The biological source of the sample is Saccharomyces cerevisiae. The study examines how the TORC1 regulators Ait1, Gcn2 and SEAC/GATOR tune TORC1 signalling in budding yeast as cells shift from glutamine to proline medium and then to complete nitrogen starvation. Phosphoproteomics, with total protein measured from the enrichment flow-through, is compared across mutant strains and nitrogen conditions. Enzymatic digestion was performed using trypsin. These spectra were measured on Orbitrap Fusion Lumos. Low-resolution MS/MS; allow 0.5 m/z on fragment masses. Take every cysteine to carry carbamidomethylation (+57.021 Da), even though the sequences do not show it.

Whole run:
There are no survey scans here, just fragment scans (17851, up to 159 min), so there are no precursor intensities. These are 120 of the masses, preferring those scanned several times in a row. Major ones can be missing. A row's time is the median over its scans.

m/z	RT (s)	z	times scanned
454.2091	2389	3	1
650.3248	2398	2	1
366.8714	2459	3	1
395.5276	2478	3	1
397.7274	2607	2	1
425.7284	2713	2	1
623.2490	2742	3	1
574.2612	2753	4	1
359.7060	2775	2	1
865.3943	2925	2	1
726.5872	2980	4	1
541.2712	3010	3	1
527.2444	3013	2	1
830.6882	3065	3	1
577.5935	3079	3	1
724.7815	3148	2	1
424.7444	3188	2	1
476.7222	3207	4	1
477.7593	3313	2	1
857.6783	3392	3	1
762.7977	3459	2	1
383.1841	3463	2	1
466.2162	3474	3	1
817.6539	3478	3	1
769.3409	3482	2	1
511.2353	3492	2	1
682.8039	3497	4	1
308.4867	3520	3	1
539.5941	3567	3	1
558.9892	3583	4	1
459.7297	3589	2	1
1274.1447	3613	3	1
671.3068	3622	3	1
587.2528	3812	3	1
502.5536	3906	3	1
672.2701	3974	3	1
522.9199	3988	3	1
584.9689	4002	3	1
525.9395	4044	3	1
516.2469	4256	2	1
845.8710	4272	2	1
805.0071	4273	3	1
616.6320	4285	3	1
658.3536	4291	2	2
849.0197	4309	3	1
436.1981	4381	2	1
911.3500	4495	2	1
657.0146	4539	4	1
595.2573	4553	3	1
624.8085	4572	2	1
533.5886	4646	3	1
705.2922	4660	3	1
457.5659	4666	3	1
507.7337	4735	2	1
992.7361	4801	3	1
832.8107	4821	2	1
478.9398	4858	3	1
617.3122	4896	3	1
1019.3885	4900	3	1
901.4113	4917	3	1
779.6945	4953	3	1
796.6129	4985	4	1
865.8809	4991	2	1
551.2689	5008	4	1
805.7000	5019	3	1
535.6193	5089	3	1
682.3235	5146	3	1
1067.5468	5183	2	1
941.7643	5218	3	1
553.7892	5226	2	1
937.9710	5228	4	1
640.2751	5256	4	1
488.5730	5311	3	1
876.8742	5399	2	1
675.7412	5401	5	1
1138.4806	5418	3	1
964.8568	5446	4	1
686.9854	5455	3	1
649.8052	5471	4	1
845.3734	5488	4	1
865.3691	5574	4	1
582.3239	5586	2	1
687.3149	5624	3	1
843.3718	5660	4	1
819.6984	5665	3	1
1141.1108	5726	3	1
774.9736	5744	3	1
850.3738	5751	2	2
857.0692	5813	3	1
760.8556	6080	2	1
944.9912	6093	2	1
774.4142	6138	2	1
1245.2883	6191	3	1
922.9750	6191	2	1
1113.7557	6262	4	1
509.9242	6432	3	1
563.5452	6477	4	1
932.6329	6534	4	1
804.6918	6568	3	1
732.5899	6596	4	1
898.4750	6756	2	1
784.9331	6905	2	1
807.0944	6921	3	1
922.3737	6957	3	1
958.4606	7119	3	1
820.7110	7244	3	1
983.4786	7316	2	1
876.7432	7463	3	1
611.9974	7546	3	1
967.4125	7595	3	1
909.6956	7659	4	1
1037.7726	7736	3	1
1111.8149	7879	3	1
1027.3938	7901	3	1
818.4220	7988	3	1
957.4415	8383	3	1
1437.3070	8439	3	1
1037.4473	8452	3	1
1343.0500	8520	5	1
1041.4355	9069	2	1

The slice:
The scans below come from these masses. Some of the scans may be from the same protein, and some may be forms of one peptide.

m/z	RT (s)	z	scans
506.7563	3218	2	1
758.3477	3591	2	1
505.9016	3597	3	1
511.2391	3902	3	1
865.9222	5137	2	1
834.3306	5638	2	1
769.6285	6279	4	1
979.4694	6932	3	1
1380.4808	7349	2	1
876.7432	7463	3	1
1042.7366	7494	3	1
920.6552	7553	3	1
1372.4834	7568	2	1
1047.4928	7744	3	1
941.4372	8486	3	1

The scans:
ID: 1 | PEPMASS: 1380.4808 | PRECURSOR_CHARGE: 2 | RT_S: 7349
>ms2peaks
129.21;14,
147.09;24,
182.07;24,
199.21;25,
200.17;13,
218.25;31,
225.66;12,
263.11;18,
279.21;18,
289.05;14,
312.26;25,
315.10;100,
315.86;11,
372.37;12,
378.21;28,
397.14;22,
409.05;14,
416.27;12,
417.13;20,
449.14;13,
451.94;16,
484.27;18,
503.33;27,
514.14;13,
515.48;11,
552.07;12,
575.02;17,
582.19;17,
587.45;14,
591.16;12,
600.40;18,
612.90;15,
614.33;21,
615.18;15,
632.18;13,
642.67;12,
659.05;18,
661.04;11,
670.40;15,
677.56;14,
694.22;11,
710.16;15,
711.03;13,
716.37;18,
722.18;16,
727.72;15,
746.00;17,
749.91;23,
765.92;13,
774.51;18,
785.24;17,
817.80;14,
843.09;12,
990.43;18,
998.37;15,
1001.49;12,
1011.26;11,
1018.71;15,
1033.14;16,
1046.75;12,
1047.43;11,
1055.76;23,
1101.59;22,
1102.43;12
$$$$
Matched peaks:
- 147.09: y1
- 218.25: y2
- 315.10: y3
- 416.27: y4
- 503.33: y5
- 632.18: y6
- 1101.59: y10
- 263.11: b2
- 378.21: b3
- 449.14: b4
- 129.21: y1-H2O
- 614.33: y6-H2O
- 1102.43: y10 isotope
Call: DM(ox)DADDS(ph)S(ph)DDEDGDLNELESTPAK
Confidence: medium, 70%
Other contenders: DM(ox)DADDSS(ph)DDEDGDLNELES(ph)TPAK [very low, 10%]; DM(ox)DADDS(ph)SDDEDGDLNELES(ph)TPAK [very low, 5%]
Localization is not certain.
From: Guanine nucleotide exchange factor SRM1 (SRM1, P21827)

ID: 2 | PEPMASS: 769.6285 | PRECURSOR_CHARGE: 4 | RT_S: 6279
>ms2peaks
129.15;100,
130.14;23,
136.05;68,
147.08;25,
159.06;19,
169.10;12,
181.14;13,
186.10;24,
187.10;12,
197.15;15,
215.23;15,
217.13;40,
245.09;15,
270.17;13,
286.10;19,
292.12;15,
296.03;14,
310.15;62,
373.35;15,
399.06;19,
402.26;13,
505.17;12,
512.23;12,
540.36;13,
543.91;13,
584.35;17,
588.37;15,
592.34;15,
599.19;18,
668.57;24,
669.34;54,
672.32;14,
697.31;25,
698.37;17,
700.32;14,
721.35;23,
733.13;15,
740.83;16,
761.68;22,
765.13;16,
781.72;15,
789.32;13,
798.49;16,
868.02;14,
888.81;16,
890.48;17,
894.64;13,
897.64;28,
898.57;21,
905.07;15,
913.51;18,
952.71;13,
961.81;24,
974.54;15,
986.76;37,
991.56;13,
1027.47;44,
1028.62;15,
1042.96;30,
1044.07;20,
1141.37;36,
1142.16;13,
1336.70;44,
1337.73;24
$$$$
Matched peaks:
- 147.08: y1
- 310.15: y2
- 540.36: y4
- 1336.70: y11
- 733.13: y12^2
- 789.32: y13^2
- 897.64: y15^2
- 961.81: y16^2
- 1042.96: y17^2
- 1141.37: y19^2
- 186.10: b2
- 402.26: b4
- 991.56: b9
- 129.15: y1-H2O
- 292.12: y2-H2O
- 169.10: b2-NH3
- 270.17: b3-NH3
- 584.35: b6-H3PO4
- 697.31: b7-H3PO4
- 974.54: b9-NH3 or y25-H3PO4^3
- 765.13: p-H2O^4
- 136.05: Imm-Y
Call: GKTDS(ph)ILPVYQSELKPFPRPSDDDYK
Confidence: fairly high, 90%
Other contenders: GKT(ph)DSILPVYQSELKPFPRPSDDDYK [very low, 10%]
Localization is not certain.
From: Serine/threonine-protein kinase SKM1 (SKM1, Q12469)

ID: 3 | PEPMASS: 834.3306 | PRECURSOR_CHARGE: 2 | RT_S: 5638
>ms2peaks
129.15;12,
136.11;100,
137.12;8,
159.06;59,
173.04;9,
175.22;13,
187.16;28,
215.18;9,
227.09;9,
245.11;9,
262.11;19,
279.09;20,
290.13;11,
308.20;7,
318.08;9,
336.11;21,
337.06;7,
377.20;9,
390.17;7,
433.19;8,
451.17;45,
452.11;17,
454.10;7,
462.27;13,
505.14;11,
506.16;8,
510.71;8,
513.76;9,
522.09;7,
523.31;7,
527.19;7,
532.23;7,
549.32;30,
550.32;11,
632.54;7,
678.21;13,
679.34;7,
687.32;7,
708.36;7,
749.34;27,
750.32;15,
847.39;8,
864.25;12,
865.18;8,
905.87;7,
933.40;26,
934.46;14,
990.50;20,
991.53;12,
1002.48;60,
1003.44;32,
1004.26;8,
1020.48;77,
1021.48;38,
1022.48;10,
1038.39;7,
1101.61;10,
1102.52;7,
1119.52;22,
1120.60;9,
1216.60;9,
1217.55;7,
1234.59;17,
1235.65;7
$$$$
Matched peaks:
- 175.22: y1
- 262.11: y2
- 462.27: y4
- 549.32: y5
- 678.21: y6
- 749.34: y7
- 173.04: b2
- 336.11: b3
- 451.17: b4
- 245.11: y2-NH3
- 847.39: y8-NH3
- 933.40: y9-H3PO4
- 1020.48: y10-H3PO4
- 510.71: y10-H3PO4^2
- 1119.52: y11-H3PO4
- 1234.59: y12-H3PO4
- 318.08: b3-H2O
- 433.19: b4-H2O
- 308.20: a3
- 522.09: a5
- 136.11: Imm-Y
- 452.11: b4 isotope
- 679.34: y6 isotope
- 750.32: y7 isotope
- 934.46: y9-H3PO4 isotope
- 1021.48: y10-H3PO4 isotope
- 1120.60: y11-H3PO4 isotope
- 1235.65: y12-H3PO4 isotope
Call: DGYDVSS(ph)DAESSISR
Confidence: medium, 80%
Other contenders: DGYDVS(ph)SDAESSISR [very low, 20%]
Localization is not certain.
From: Glycerol-3-phosphate O-acyltransferase 2 (GPT2, P36148)

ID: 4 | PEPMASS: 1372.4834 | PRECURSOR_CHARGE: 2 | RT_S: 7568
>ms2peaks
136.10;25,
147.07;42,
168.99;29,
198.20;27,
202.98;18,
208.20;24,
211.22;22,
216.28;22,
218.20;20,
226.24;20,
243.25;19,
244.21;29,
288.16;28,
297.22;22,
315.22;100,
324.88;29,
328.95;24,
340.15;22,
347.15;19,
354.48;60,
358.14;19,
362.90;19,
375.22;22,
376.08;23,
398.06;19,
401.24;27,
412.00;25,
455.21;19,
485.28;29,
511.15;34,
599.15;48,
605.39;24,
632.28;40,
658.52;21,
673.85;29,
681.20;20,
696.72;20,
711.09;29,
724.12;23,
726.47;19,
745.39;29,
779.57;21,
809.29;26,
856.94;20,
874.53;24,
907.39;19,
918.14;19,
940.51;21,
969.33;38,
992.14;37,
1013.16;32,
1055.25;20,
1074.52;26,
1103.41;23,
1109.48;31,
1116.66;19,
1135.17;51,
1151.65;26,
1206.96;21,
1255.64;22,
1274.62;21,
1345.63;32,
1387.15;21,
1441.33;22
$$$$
Matched peaks:
- 147.07: y1
- 218.20: y2
- 315.22: y3
- 632.28: y6
- 745.39: y7
- 297.22: y3-H2O
- 485.28: y5-H2O
- 1255.64: y12-H2O
- 874.53: y8 or y16^2
Call: DMDADDS(ph)S(ph)DDEDGDLNELESTPAK
Confidence: low, 60%
Other contenders: DMDADDSS(ph)DDEDGDLNELEST(ph)PAK [very low, 10%]; DMDADDS(ph)SDDEDGDLNELEST(ph)PAK [very low, 10%]
Localization is not certain.
From: Guanine nucleotide exchange factor SRM1 (SRM1, P21827)

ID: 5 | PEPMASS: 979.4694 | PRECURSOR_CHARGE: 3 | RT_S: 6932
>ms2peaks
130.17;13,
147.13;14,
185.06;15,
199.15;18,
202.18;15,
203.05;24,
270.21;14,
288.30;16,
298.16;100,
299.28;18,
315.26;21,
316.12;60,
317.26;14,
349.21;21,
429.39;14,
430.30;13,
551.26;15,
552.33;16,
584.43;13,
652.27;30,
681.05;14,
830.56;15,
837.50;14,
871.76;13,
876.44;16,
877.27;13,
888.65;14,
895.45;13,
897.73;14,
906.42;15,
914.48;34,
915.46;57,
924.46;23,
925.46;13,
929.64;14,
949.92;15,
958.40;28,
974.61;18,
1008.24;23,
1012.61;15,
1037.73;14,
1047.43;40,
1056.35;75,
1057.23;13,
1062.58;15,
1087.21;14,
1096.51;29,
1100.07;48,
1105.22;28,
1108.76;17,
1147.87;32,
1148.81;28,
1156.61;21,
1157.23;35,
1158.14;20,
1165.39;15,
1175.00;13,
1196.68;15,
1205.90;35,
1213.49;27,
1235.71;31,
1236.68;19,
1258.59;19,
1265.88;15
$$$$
Matched peaks:
- 147.13: y1
- 349.21: y3
- 551.26: y5
- 652.27: y6
- 837.50: y8
- 924.46: y9
- 1235.71: y12
- 1012.61: y18^2
- 1056.35: y19^2
- 203.05: b2
- 316.12: b3
- 1096.51: y20-H2O^2
- 1205.90: y23-H3PO4^2
- 185.06: b2-H2O
- 298.16: b3-H2O
- 895.45: b9-H2O
- 925.46: y9 isotope
- 1236.68: y12 isotope
Call: DSIINSPVSGRQS(ph)IS(ph)PTLSNATTTTTK
Confidence: low, 45%
Other contenders: DSIINSPVS(ph)GRQSIS(ph)PTLSNATTTTTK [very low, 20%]; DSIINS(ph)PVSGRQSIS(ph)PTLSNATTTTTK [very low, 15%]
Localization is not certain.
From: Phosphopantothenoylcysteine decarboxylase subunit SIS2 (SIS2, P36024), if the peptide is right

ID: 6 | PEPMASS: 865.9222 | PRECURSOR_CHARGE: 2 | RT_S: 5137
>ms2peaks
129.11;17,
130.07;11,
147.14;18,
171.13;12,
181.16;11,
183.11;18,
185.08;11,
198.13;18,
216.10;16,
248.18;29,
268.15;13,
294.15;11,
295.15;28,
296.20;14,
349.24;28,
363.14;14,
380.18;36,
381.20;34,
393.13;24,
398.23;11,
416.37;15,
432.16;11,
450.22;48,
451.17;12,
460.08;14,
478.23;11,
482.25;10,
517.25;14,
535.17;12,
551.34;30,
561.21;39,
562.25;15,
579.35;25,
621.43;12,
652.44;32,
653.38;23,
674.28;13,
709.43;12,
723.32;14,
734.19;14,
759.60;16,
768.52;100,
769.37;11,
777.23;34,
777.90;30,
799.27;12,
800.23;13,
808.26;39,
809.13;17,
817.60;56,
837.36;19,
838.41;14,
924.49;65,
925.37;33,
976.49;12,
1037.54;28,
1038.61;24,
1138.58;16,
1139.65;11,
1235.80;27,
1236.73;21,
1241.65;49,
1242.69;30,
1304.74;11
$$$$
Matched peaks:
- 147.14: y1
- 248.18: y2
- 349.24: y3
- 450.22: y4
- 551.34: y5
- 652.44: y6
- 723.32: y7
- 837.36: y8
- 924.49: y9
- 1037.54: y10
- 1138.58: y11
- 1235.80: y12
- 216.10: b2
- 129.11: y1-H2O
- 1304.74: y13-H3PO4
- 198.13: b2-H2O
- 398.23: b4-H3PO4
- 478.23: b4-H2O
- 709.43: b7-H3PO4
- 451.17: y4 isotope
- 925.37: y9 isotope
- 1038.61: y10 isotope
- 1139.65: y11 isotope
- 1236.73: y12 isotope
Call: QSIS(ph)PTLSNATTTTTK
Confidence: medium, 80%
Other contenders: QS(ph)ISPTLSNATTTTTK [very low, 20%]
Localization is not certain.
From: Phosphopantothenoylcysteine decarboxylase subunit SIS2 (SIS2, P36024)

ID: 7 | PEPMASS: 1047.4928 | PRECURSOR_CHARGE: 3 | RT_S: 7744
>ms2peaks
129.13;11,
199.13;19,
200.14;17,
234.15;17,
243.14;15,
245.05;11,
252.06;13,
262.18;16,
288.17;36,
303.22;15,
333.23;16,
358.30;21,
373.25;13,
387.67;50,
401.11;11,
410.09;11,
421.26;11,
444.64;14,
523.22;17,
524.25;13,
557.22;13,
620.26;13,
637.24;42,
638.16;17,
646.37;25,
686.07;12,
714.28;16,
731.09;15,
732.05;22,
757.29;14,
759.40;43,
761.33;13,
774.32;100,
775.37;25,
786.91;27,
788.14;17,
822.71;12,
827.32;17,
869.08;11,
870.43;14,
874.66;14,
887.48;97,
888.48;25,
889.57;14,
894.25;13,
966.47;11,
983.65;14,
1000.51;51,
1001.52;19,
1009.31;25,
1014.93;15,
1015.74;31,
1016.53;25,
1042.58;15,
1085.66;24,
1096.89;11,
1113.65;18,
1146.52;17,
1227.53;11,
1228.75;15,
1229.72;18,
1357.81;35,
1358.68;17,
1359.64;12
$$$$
Matched peaks:
- 262.18: y2
- 523.22: y4
- 637.24: y5
- 774.32: y6
- 387.67: y6^2
- 1000.51: y8
- 1113.65: y9
- 1228.75: y10
- 1357.81: y11
- 421.26: b3
- 288.17: b5^2
- 646.37: b6
- 759.40: b7
- 714.28: b12^2
- 620.26: y5-NH3
- 786.91: b14-H3PO4^2
- 557.22: b5-H2O or y9^2
- 870.43: b8-NH3 or y7-NH3
- 887.48: y7 or b8
- 638.16: y5 isotope
- 775.37: y6 isotope
- 1001.52: y8 isotope
- 1358.68: y11 isotope
Call: YRTGPAIQEES(ph)DNEIEDLLIHNFNSR
Confidence: high, 99%
Other contenders: none in contention
From: Zinc finger protein LEE1 (LEE1, Q02799)

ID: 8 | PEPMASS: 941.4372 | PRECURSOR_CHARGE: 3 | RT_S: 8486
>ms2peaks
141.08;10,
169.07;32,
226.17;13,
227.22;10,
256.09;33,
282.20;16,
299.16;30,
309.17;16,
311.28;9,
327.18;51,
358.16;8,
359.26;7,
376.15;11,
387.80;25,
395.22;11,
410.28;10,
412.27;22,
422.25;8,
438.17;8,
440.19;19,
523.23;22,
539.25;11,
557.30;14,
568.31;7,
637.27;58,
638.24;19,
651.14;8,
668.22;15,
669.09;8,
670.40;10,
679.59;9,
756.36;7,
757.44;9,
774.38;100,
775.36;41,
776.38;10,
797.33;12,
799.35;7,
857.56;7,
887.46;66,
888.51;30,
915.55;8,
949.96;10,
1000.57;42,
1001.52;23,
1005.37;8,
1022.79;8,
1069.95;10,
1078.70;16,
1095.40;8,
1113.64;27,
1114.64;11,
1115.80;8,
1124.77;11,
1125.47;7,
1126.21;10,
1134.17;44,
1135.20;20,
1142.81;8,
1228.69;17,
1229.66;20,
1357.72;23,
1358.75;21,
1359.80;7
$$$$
Matched peaks:
- 376.15: y3
- 523.23: y4
- 637.27: y5
- 774.38: y6
- 387.80: y6^2
- 887.46: y7
- 1000.57: y8
- 1113.64: y9
- 557.30: y9^2
- 1228.69: y10
- 1357.72: y11
- 679.59: y11^2
- 857.56: y14^2
- 256.09: b3
- 327.18: b4
- 440.19: b5
- 568.31: b6
- 797.33: b14^2
- 358.16: y3-H2O
- 756.36: y6-H2O
- 757.44: y6-NH3
- 1078.70: y18-H3PO4^2
- 1142.81: y19-H3PO4^2
- 141.08: b2-H2O
- 309.17: b4-H2O
- 422.25: b5-H2O
- 299.16: a4
- 412.27: a5
- 638.24: y5 isotope
- 775.36: y6 isotope
- 888.51: y7 isotope
- 1001.52: y8 isotope
- 1114.64: y9 isotope
- 1358.75: y11 isotope
Call: TGPAIQEES(ph)DNEIEDLLIHNFNSR isolated at M+1
Confidence: high, 98%
Other contenders: none in contention
From: Zinc finger protein LEE1 (LEE1, Q02799)

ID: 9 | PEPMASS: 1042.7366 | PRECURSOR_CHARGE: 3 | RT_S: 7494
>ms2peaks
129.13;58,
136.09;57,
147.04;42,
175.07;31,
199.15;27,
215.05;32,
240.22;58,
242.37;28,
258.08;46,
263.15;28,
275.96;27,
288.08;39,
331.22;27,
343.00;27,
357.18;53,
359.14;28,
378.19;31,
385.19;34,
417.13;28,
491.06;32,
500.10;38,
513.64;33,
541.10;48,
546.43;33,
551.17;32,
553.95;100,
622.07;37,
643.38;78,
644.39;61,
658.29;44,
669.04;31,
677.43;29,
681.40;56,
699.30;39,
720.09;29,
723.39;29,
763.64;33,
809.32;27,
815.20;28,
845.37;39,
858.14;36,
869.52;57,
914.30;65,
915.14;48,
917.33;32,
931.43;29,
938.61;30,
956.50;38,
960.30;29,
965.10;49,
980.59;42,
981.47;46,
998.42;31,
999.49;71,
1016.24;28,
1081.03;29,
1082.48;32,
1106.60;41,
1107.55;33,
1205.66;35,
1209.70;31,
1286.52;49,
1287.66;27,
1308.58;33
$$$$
Matched peaks:
- 175.07: y1
- 385.19: y3
- 681.40: y6
- 869.52: y8
- 998.42: y9
- 917.33: y24^3
- 263.15: b2
- 378.19: b3
- 1016.24: b18-H3PO4^2
Call: DM(ox)DADDS(ph)S(ph)DDEDGDLNELESTPAKIPR
Confidence: low, 50%
Other contenders: DM(ox)DADDSS(ph)DDEDGDLNELEST(ph)PAKIPR [very low, 10%]; DM(ox)DADDS(ph)SDDEDGDLNELEST(ph)PAKIPR [very low, 10%]; DM(ox)DADDSS(ph)DDEDGDLNELES(ph)TPAKIPR [very low, 5%]
Localization is not certain.
From: Guanine nucleotide exchange factor SRM1 (SRM1, P21827), if the peptide is right

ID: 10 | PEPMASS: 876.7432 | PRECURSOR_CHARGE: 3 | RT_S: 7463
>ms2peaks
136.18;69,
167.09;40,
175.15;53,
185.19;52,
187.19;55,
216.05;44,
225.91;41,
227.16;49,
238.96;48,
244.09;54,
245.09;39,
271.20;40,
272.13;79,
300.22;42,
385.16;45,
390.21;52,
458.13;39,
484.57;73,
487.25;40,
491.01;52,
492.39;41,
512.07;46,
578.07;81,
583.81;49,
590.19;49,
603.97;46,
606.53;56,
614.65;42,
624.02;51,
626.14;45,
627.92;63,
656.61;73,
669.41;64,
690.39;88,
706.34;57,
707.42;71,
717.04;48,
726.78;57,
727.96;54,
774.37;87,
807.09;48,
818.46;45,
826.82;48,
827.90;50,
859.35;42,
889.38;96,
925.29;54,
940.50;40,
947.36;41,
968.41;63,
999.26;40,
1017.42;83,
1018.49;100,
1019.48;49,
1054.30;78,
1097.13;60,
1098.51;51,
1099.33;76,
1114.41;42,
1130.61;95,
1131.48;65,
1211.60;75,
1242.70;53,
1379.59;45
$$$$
Matched peaks:
- 175.15: y1
- 385.16: y3
- 774.37: y6
- 889.38: y7
- 1017.42: y8
- 1130.61: y9
- 487.25: b4
- 1099.33: b9
- 1114.41: b10-H3PO4
- 244.09: a2 or b4^2
- 272.13: y2 or b2
- 1131.48: y9 isotope
Call: RN(deam)SQS(ph)ANEMLASQIQDFQNIPR
Confidence: low, 45%
Other contenders: RNSQS(ph)AN(deam)EMLASQIQDFQNIPR [very low, 20%]; RNSQ(deam)S(ph)ANEMLASQIQDFQNIPR [very low, 15%]
From: Zinc finger protein LEE1 (LEE1, Q02799), if the peptide is right

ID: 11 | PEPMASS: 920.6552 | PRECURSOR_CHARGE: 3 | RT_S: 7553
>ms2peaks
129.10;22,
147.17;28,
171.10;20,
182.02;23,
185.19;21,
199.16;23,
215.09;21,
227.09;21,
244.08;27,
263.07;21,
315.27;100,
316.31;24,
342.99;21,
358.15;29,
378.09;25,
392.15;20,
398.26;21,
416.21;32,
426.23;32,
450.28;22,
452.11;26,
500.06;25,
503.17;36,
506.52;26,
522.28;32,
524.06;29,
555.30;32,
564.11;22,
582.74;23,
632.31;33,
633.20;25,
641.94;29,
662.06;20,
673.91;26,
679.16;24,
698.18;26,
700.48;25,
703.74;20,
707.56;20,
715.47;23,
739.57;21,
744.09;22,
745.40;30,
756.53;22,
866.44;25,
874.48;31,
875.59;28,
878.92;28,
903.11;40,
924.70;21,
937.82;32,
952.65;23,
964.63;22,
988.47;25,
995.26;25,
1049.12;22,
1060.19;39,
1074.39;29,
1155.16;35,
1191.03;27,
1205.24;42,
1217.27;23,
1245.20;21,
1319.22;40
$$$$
Matched peaks:
- 147.17: y1
- 315.27: y3
- 416.21: y4
- 503.17: y5
- 632.31: y6
- 745.40: y7
- 874.48: y8
- 988.47: y9
- 263.07: b2
- 378.09: b3
- 564.11: b5
- 679.16: b6
- 744.09: b12^2
- 129.10: y1-H2O
- 398.26: y4-H2O
- 995.26: b8-H2O
Call: DM(ox)DADDS(ph)S(ph)DDEDGDLNELESTPAK
Confidence: high, 99%
Other contenders: none in contention
From: Guanine nucleotide exchange factor SRM1 (SRM1, P21827)

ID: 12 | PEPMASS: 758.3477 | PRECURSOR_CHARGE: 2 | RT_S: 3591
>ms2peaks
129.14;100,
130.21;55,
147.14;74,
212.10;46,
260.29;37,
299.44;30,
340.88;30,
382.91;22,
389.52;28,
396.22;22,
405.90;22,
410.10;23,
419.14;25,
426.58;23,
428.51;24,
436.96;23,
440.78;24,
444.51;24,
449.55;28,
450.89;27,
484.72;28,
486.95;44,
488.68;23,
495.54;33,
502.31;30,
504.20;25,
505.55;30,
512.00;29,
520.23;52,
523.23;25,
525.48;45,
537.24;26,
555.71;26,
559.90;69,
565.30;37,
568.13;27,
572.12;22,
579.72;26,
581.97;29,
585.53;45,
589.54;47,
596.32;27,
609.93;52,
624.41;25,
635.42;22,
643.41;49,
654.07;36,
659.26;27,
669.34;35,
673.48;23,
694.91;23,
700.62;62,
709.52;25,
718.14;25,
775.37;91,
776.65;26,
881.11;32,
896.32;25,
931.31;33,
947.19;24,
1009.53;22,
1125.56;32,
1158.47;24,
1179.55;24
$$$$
Matched peaks:
- 147.14: y1
- 260.29: y2
- 520.23: y4
- 775.37: y7
- 1125.56: b10
- 129.14: y1-H2O
- 931.31: y9-H3PO4
- 212.10: b2-H2O
- 643.41: b6-H3PO4
- 579.72: y10^2 or b11-H3PO4^2
- 1158.47: y10 or b11-H3PO4
- 709.52: p-H3PO4^2
Call: KTQESS(ph)PSAEMIK
Confidence: low, 55%
Other contenders: KTQES(ph)SPSAEMIK [very low, 25%]; KT(ph)QESSPSAEMIK [very low, 20%]
Localization is not certain.
From: ATP-dependent helicase ULS1 (ULS1, Q08562)

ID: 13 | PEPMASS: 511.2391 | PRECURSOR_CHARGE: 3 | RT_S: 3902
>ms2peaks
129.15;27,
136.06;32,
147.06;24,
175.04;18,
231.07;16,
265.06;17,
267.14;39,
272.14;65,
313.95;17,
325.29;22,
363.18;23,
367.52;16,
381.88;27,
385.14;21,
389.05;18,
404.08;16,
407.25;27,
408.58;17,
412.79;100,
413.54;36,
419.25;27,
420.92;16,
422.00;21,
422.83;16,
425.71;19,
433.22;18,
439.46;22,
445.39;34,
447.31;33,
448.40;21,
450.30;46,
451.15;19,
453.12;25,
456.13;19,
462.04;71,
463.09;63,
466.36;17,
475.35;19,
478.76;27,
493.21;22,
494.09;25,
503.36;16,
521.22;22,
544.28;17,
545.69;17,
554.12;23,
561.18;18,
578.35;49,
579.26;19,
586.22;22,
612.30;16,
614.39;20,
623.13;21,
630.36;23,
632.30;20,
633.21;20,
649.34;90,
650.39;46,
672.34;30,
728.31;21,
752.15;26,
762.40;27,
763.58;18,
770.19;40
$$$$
Matched peaks:
- 147.06: y1
- 450.30: y3
- 578.35: y4
- 649.34: y5
- 325.29: y5^2
- 762.40: y6
- 381.88: y6^2
- 272.14: b2
- 554.12: b4
- 770.19: b6
- 632.30: y5-NH3
- 456.13: b4-H3PO4
- 623.13: b5-H2O
- 752.15: b6-H2O
- 433.22: y3-NH3 or b7-H2O^2
- 478.76: p-H3PO4^3
- 451.15: y3 isotope
- 579.26: y4 isotope
- 650.39: y5 isotope
Call: DRS(ph)DSEIAQFRK
Confidence: fairly high, 95%
Other contenders: none in contention
From: ATP-dependent RNA helicase DBP2 (DBP2, P24783)

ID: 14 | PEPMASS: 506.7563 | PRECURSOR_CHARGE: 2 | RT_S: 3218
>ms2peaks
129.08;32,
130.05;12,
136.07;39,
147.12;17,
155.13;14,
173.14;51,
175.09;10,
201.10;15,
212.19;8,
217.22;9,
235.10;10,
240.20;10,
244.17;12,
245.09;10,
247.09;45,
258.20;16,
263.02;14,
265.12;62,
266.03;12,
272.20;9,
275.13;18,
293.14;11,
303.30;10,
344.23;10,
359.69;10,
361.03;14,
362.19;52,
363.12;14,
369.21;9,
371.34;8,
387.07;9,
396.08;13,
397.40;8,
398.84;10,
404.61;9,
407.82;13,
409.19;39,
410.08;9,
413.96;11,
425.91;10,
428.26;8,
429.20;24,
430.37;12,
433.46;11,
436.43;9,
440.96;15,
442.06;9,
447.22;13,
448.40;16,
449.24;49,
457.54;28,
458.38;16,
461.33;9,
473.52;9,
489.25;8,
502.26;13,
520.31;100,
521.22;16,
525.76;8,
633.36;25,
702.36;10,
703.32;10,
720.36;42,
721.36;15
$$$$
Matched peaks:
- 147.12: y1
- 362.19: y3
- 449.24: y4
- 520.31: y5
- 633.36: y6
- 720.36: y7
- 293.14: b2
- 129.08: y1-H2O
- 258.20: y2-NH3
- 344.23: y3-H2O
- 502.26: y5-H2O
- 702.36: y7-H2O
- 265.12: a2
- 275.13: y2 or b2-H2O
- 136.07: Imm-Y
- 363.12: y3 isotope
- 521.22: y5 isotope
- 721.36: y7 isotope
Call: EYSIASSQK
Confidence: high, 99%
Other contenders: none in contention
From: Sulfite reductase [NADPH] flavoprotein component (MET10, P39692)

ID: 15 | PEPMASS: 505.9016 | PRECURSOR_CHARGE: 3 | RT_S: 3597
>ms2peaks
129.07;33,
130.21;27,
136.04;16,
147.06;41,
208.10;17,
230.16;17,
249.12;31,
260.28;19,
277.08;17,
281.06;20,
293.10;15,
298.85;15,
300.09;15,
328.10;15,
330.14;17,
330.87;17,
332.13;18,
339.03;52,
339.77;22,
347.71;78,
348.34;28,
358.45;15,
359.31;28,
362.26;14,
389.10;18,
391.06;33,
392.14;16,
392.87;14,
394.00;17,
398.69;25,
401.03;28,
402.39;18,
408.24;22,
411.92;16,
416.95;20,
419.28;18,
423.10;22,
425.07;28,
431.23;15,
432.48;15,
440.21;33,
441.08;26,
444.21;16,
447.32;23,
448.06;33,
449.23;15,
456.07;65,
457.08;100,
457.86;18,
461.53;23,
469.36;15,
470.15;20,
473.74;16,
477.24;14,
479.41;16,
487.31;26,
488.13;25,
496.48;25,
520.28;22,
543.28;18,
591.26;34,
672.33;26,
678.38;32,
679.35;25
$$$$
Matched peaks:
- 147.06: y1
- 260.28: y2
- 391.06: y3
- 520.28: y4
- 591.26: y5
- 678.38: y6
- 339.77: y6^2
- 230.16: b2
- 487.31: b4
- 129.07: y1-H2O
- 330.14: a3
Call: KTQESS(ph)PSAEMIK
Confidence: medium, 70%
Other contenders: KTQES(ph)SPSAEMIK [very low, 25%]
Localization is not certain.
From: ATP-dependent helicase ULS1 (ULS1, Q08562)

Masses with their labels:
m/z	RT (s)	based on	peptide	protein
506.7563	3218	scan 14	EYSIASSQK	MET10
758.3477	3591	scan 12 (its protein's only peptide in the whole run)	KTQESS(ph)PSAEMIK (site uncertain)	ULS1 (rests on one peptide)
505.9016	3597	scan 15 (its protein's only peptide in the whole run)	KTQESS(ph)PSAEMIK (site uncertain)	ULS1 (rests on one peptide)
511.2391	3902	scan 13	DRS(ph)DSEIAQFRK	DBP2
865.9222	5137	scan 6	QSIS(ph)PTLSNATTTTTK (site uncertain)	SIS2
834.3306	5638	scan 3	DGYDVSS(ph)DAESSISR (site uncertain)	GPT2
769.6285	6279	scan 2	GKTDS(ph)ILPVYQSELKPFPRPSDDDYK (site uncertain)	SKM1
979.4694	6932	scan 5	DSIINSPVSGRQS(ph)IS(ph)PTLSNATTTTTK (only a guess)	SIS2, if the peptide is right
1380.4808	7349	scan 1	DM(ox)DADDS(ph)S(ph)DDEDGDLNELESTPAK (site uncertain)	SRM1
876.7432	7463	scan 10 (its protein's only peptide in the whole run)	RN(deam)SQS(ph)ANEMLASQIQDFQNIPR (only a guess)	LEE1, if the peptide is right (rests on one peptide)
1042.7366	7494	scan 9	DM(ox)DADDS(ph)S(ph)DDEDGDLNELESTPAKIPR (only a guess)	SRM1, if the peptide is right
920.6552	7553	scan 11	DM(ox)DADDS(ph)S(ph)DDEDGDLNELESTPAK	SRM1
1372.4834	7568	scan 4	DMDADDS(ph)S(ph)DDEDGDLNELESTPAK (site uncertain)	SRM1
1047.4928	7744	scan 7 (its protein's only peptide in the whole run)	YRTGPAIQEES(ph)DNEIEDLLIHNFNSR	LEE1 (rests on one peptide)
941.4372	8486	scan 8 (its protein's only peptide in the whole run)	TGPAIQEES(ph)DNEIEDLLIHNFNSR isolated at M+1	LEE1 (rests on one peptide)

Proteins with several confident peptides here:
- Scans 7 and 8: 2 peptides of Zinc finger protein LEE1 (LEE1, Q02799). These scans cover residues 272-297 of its 301 residues. Scan 10 may belong here too.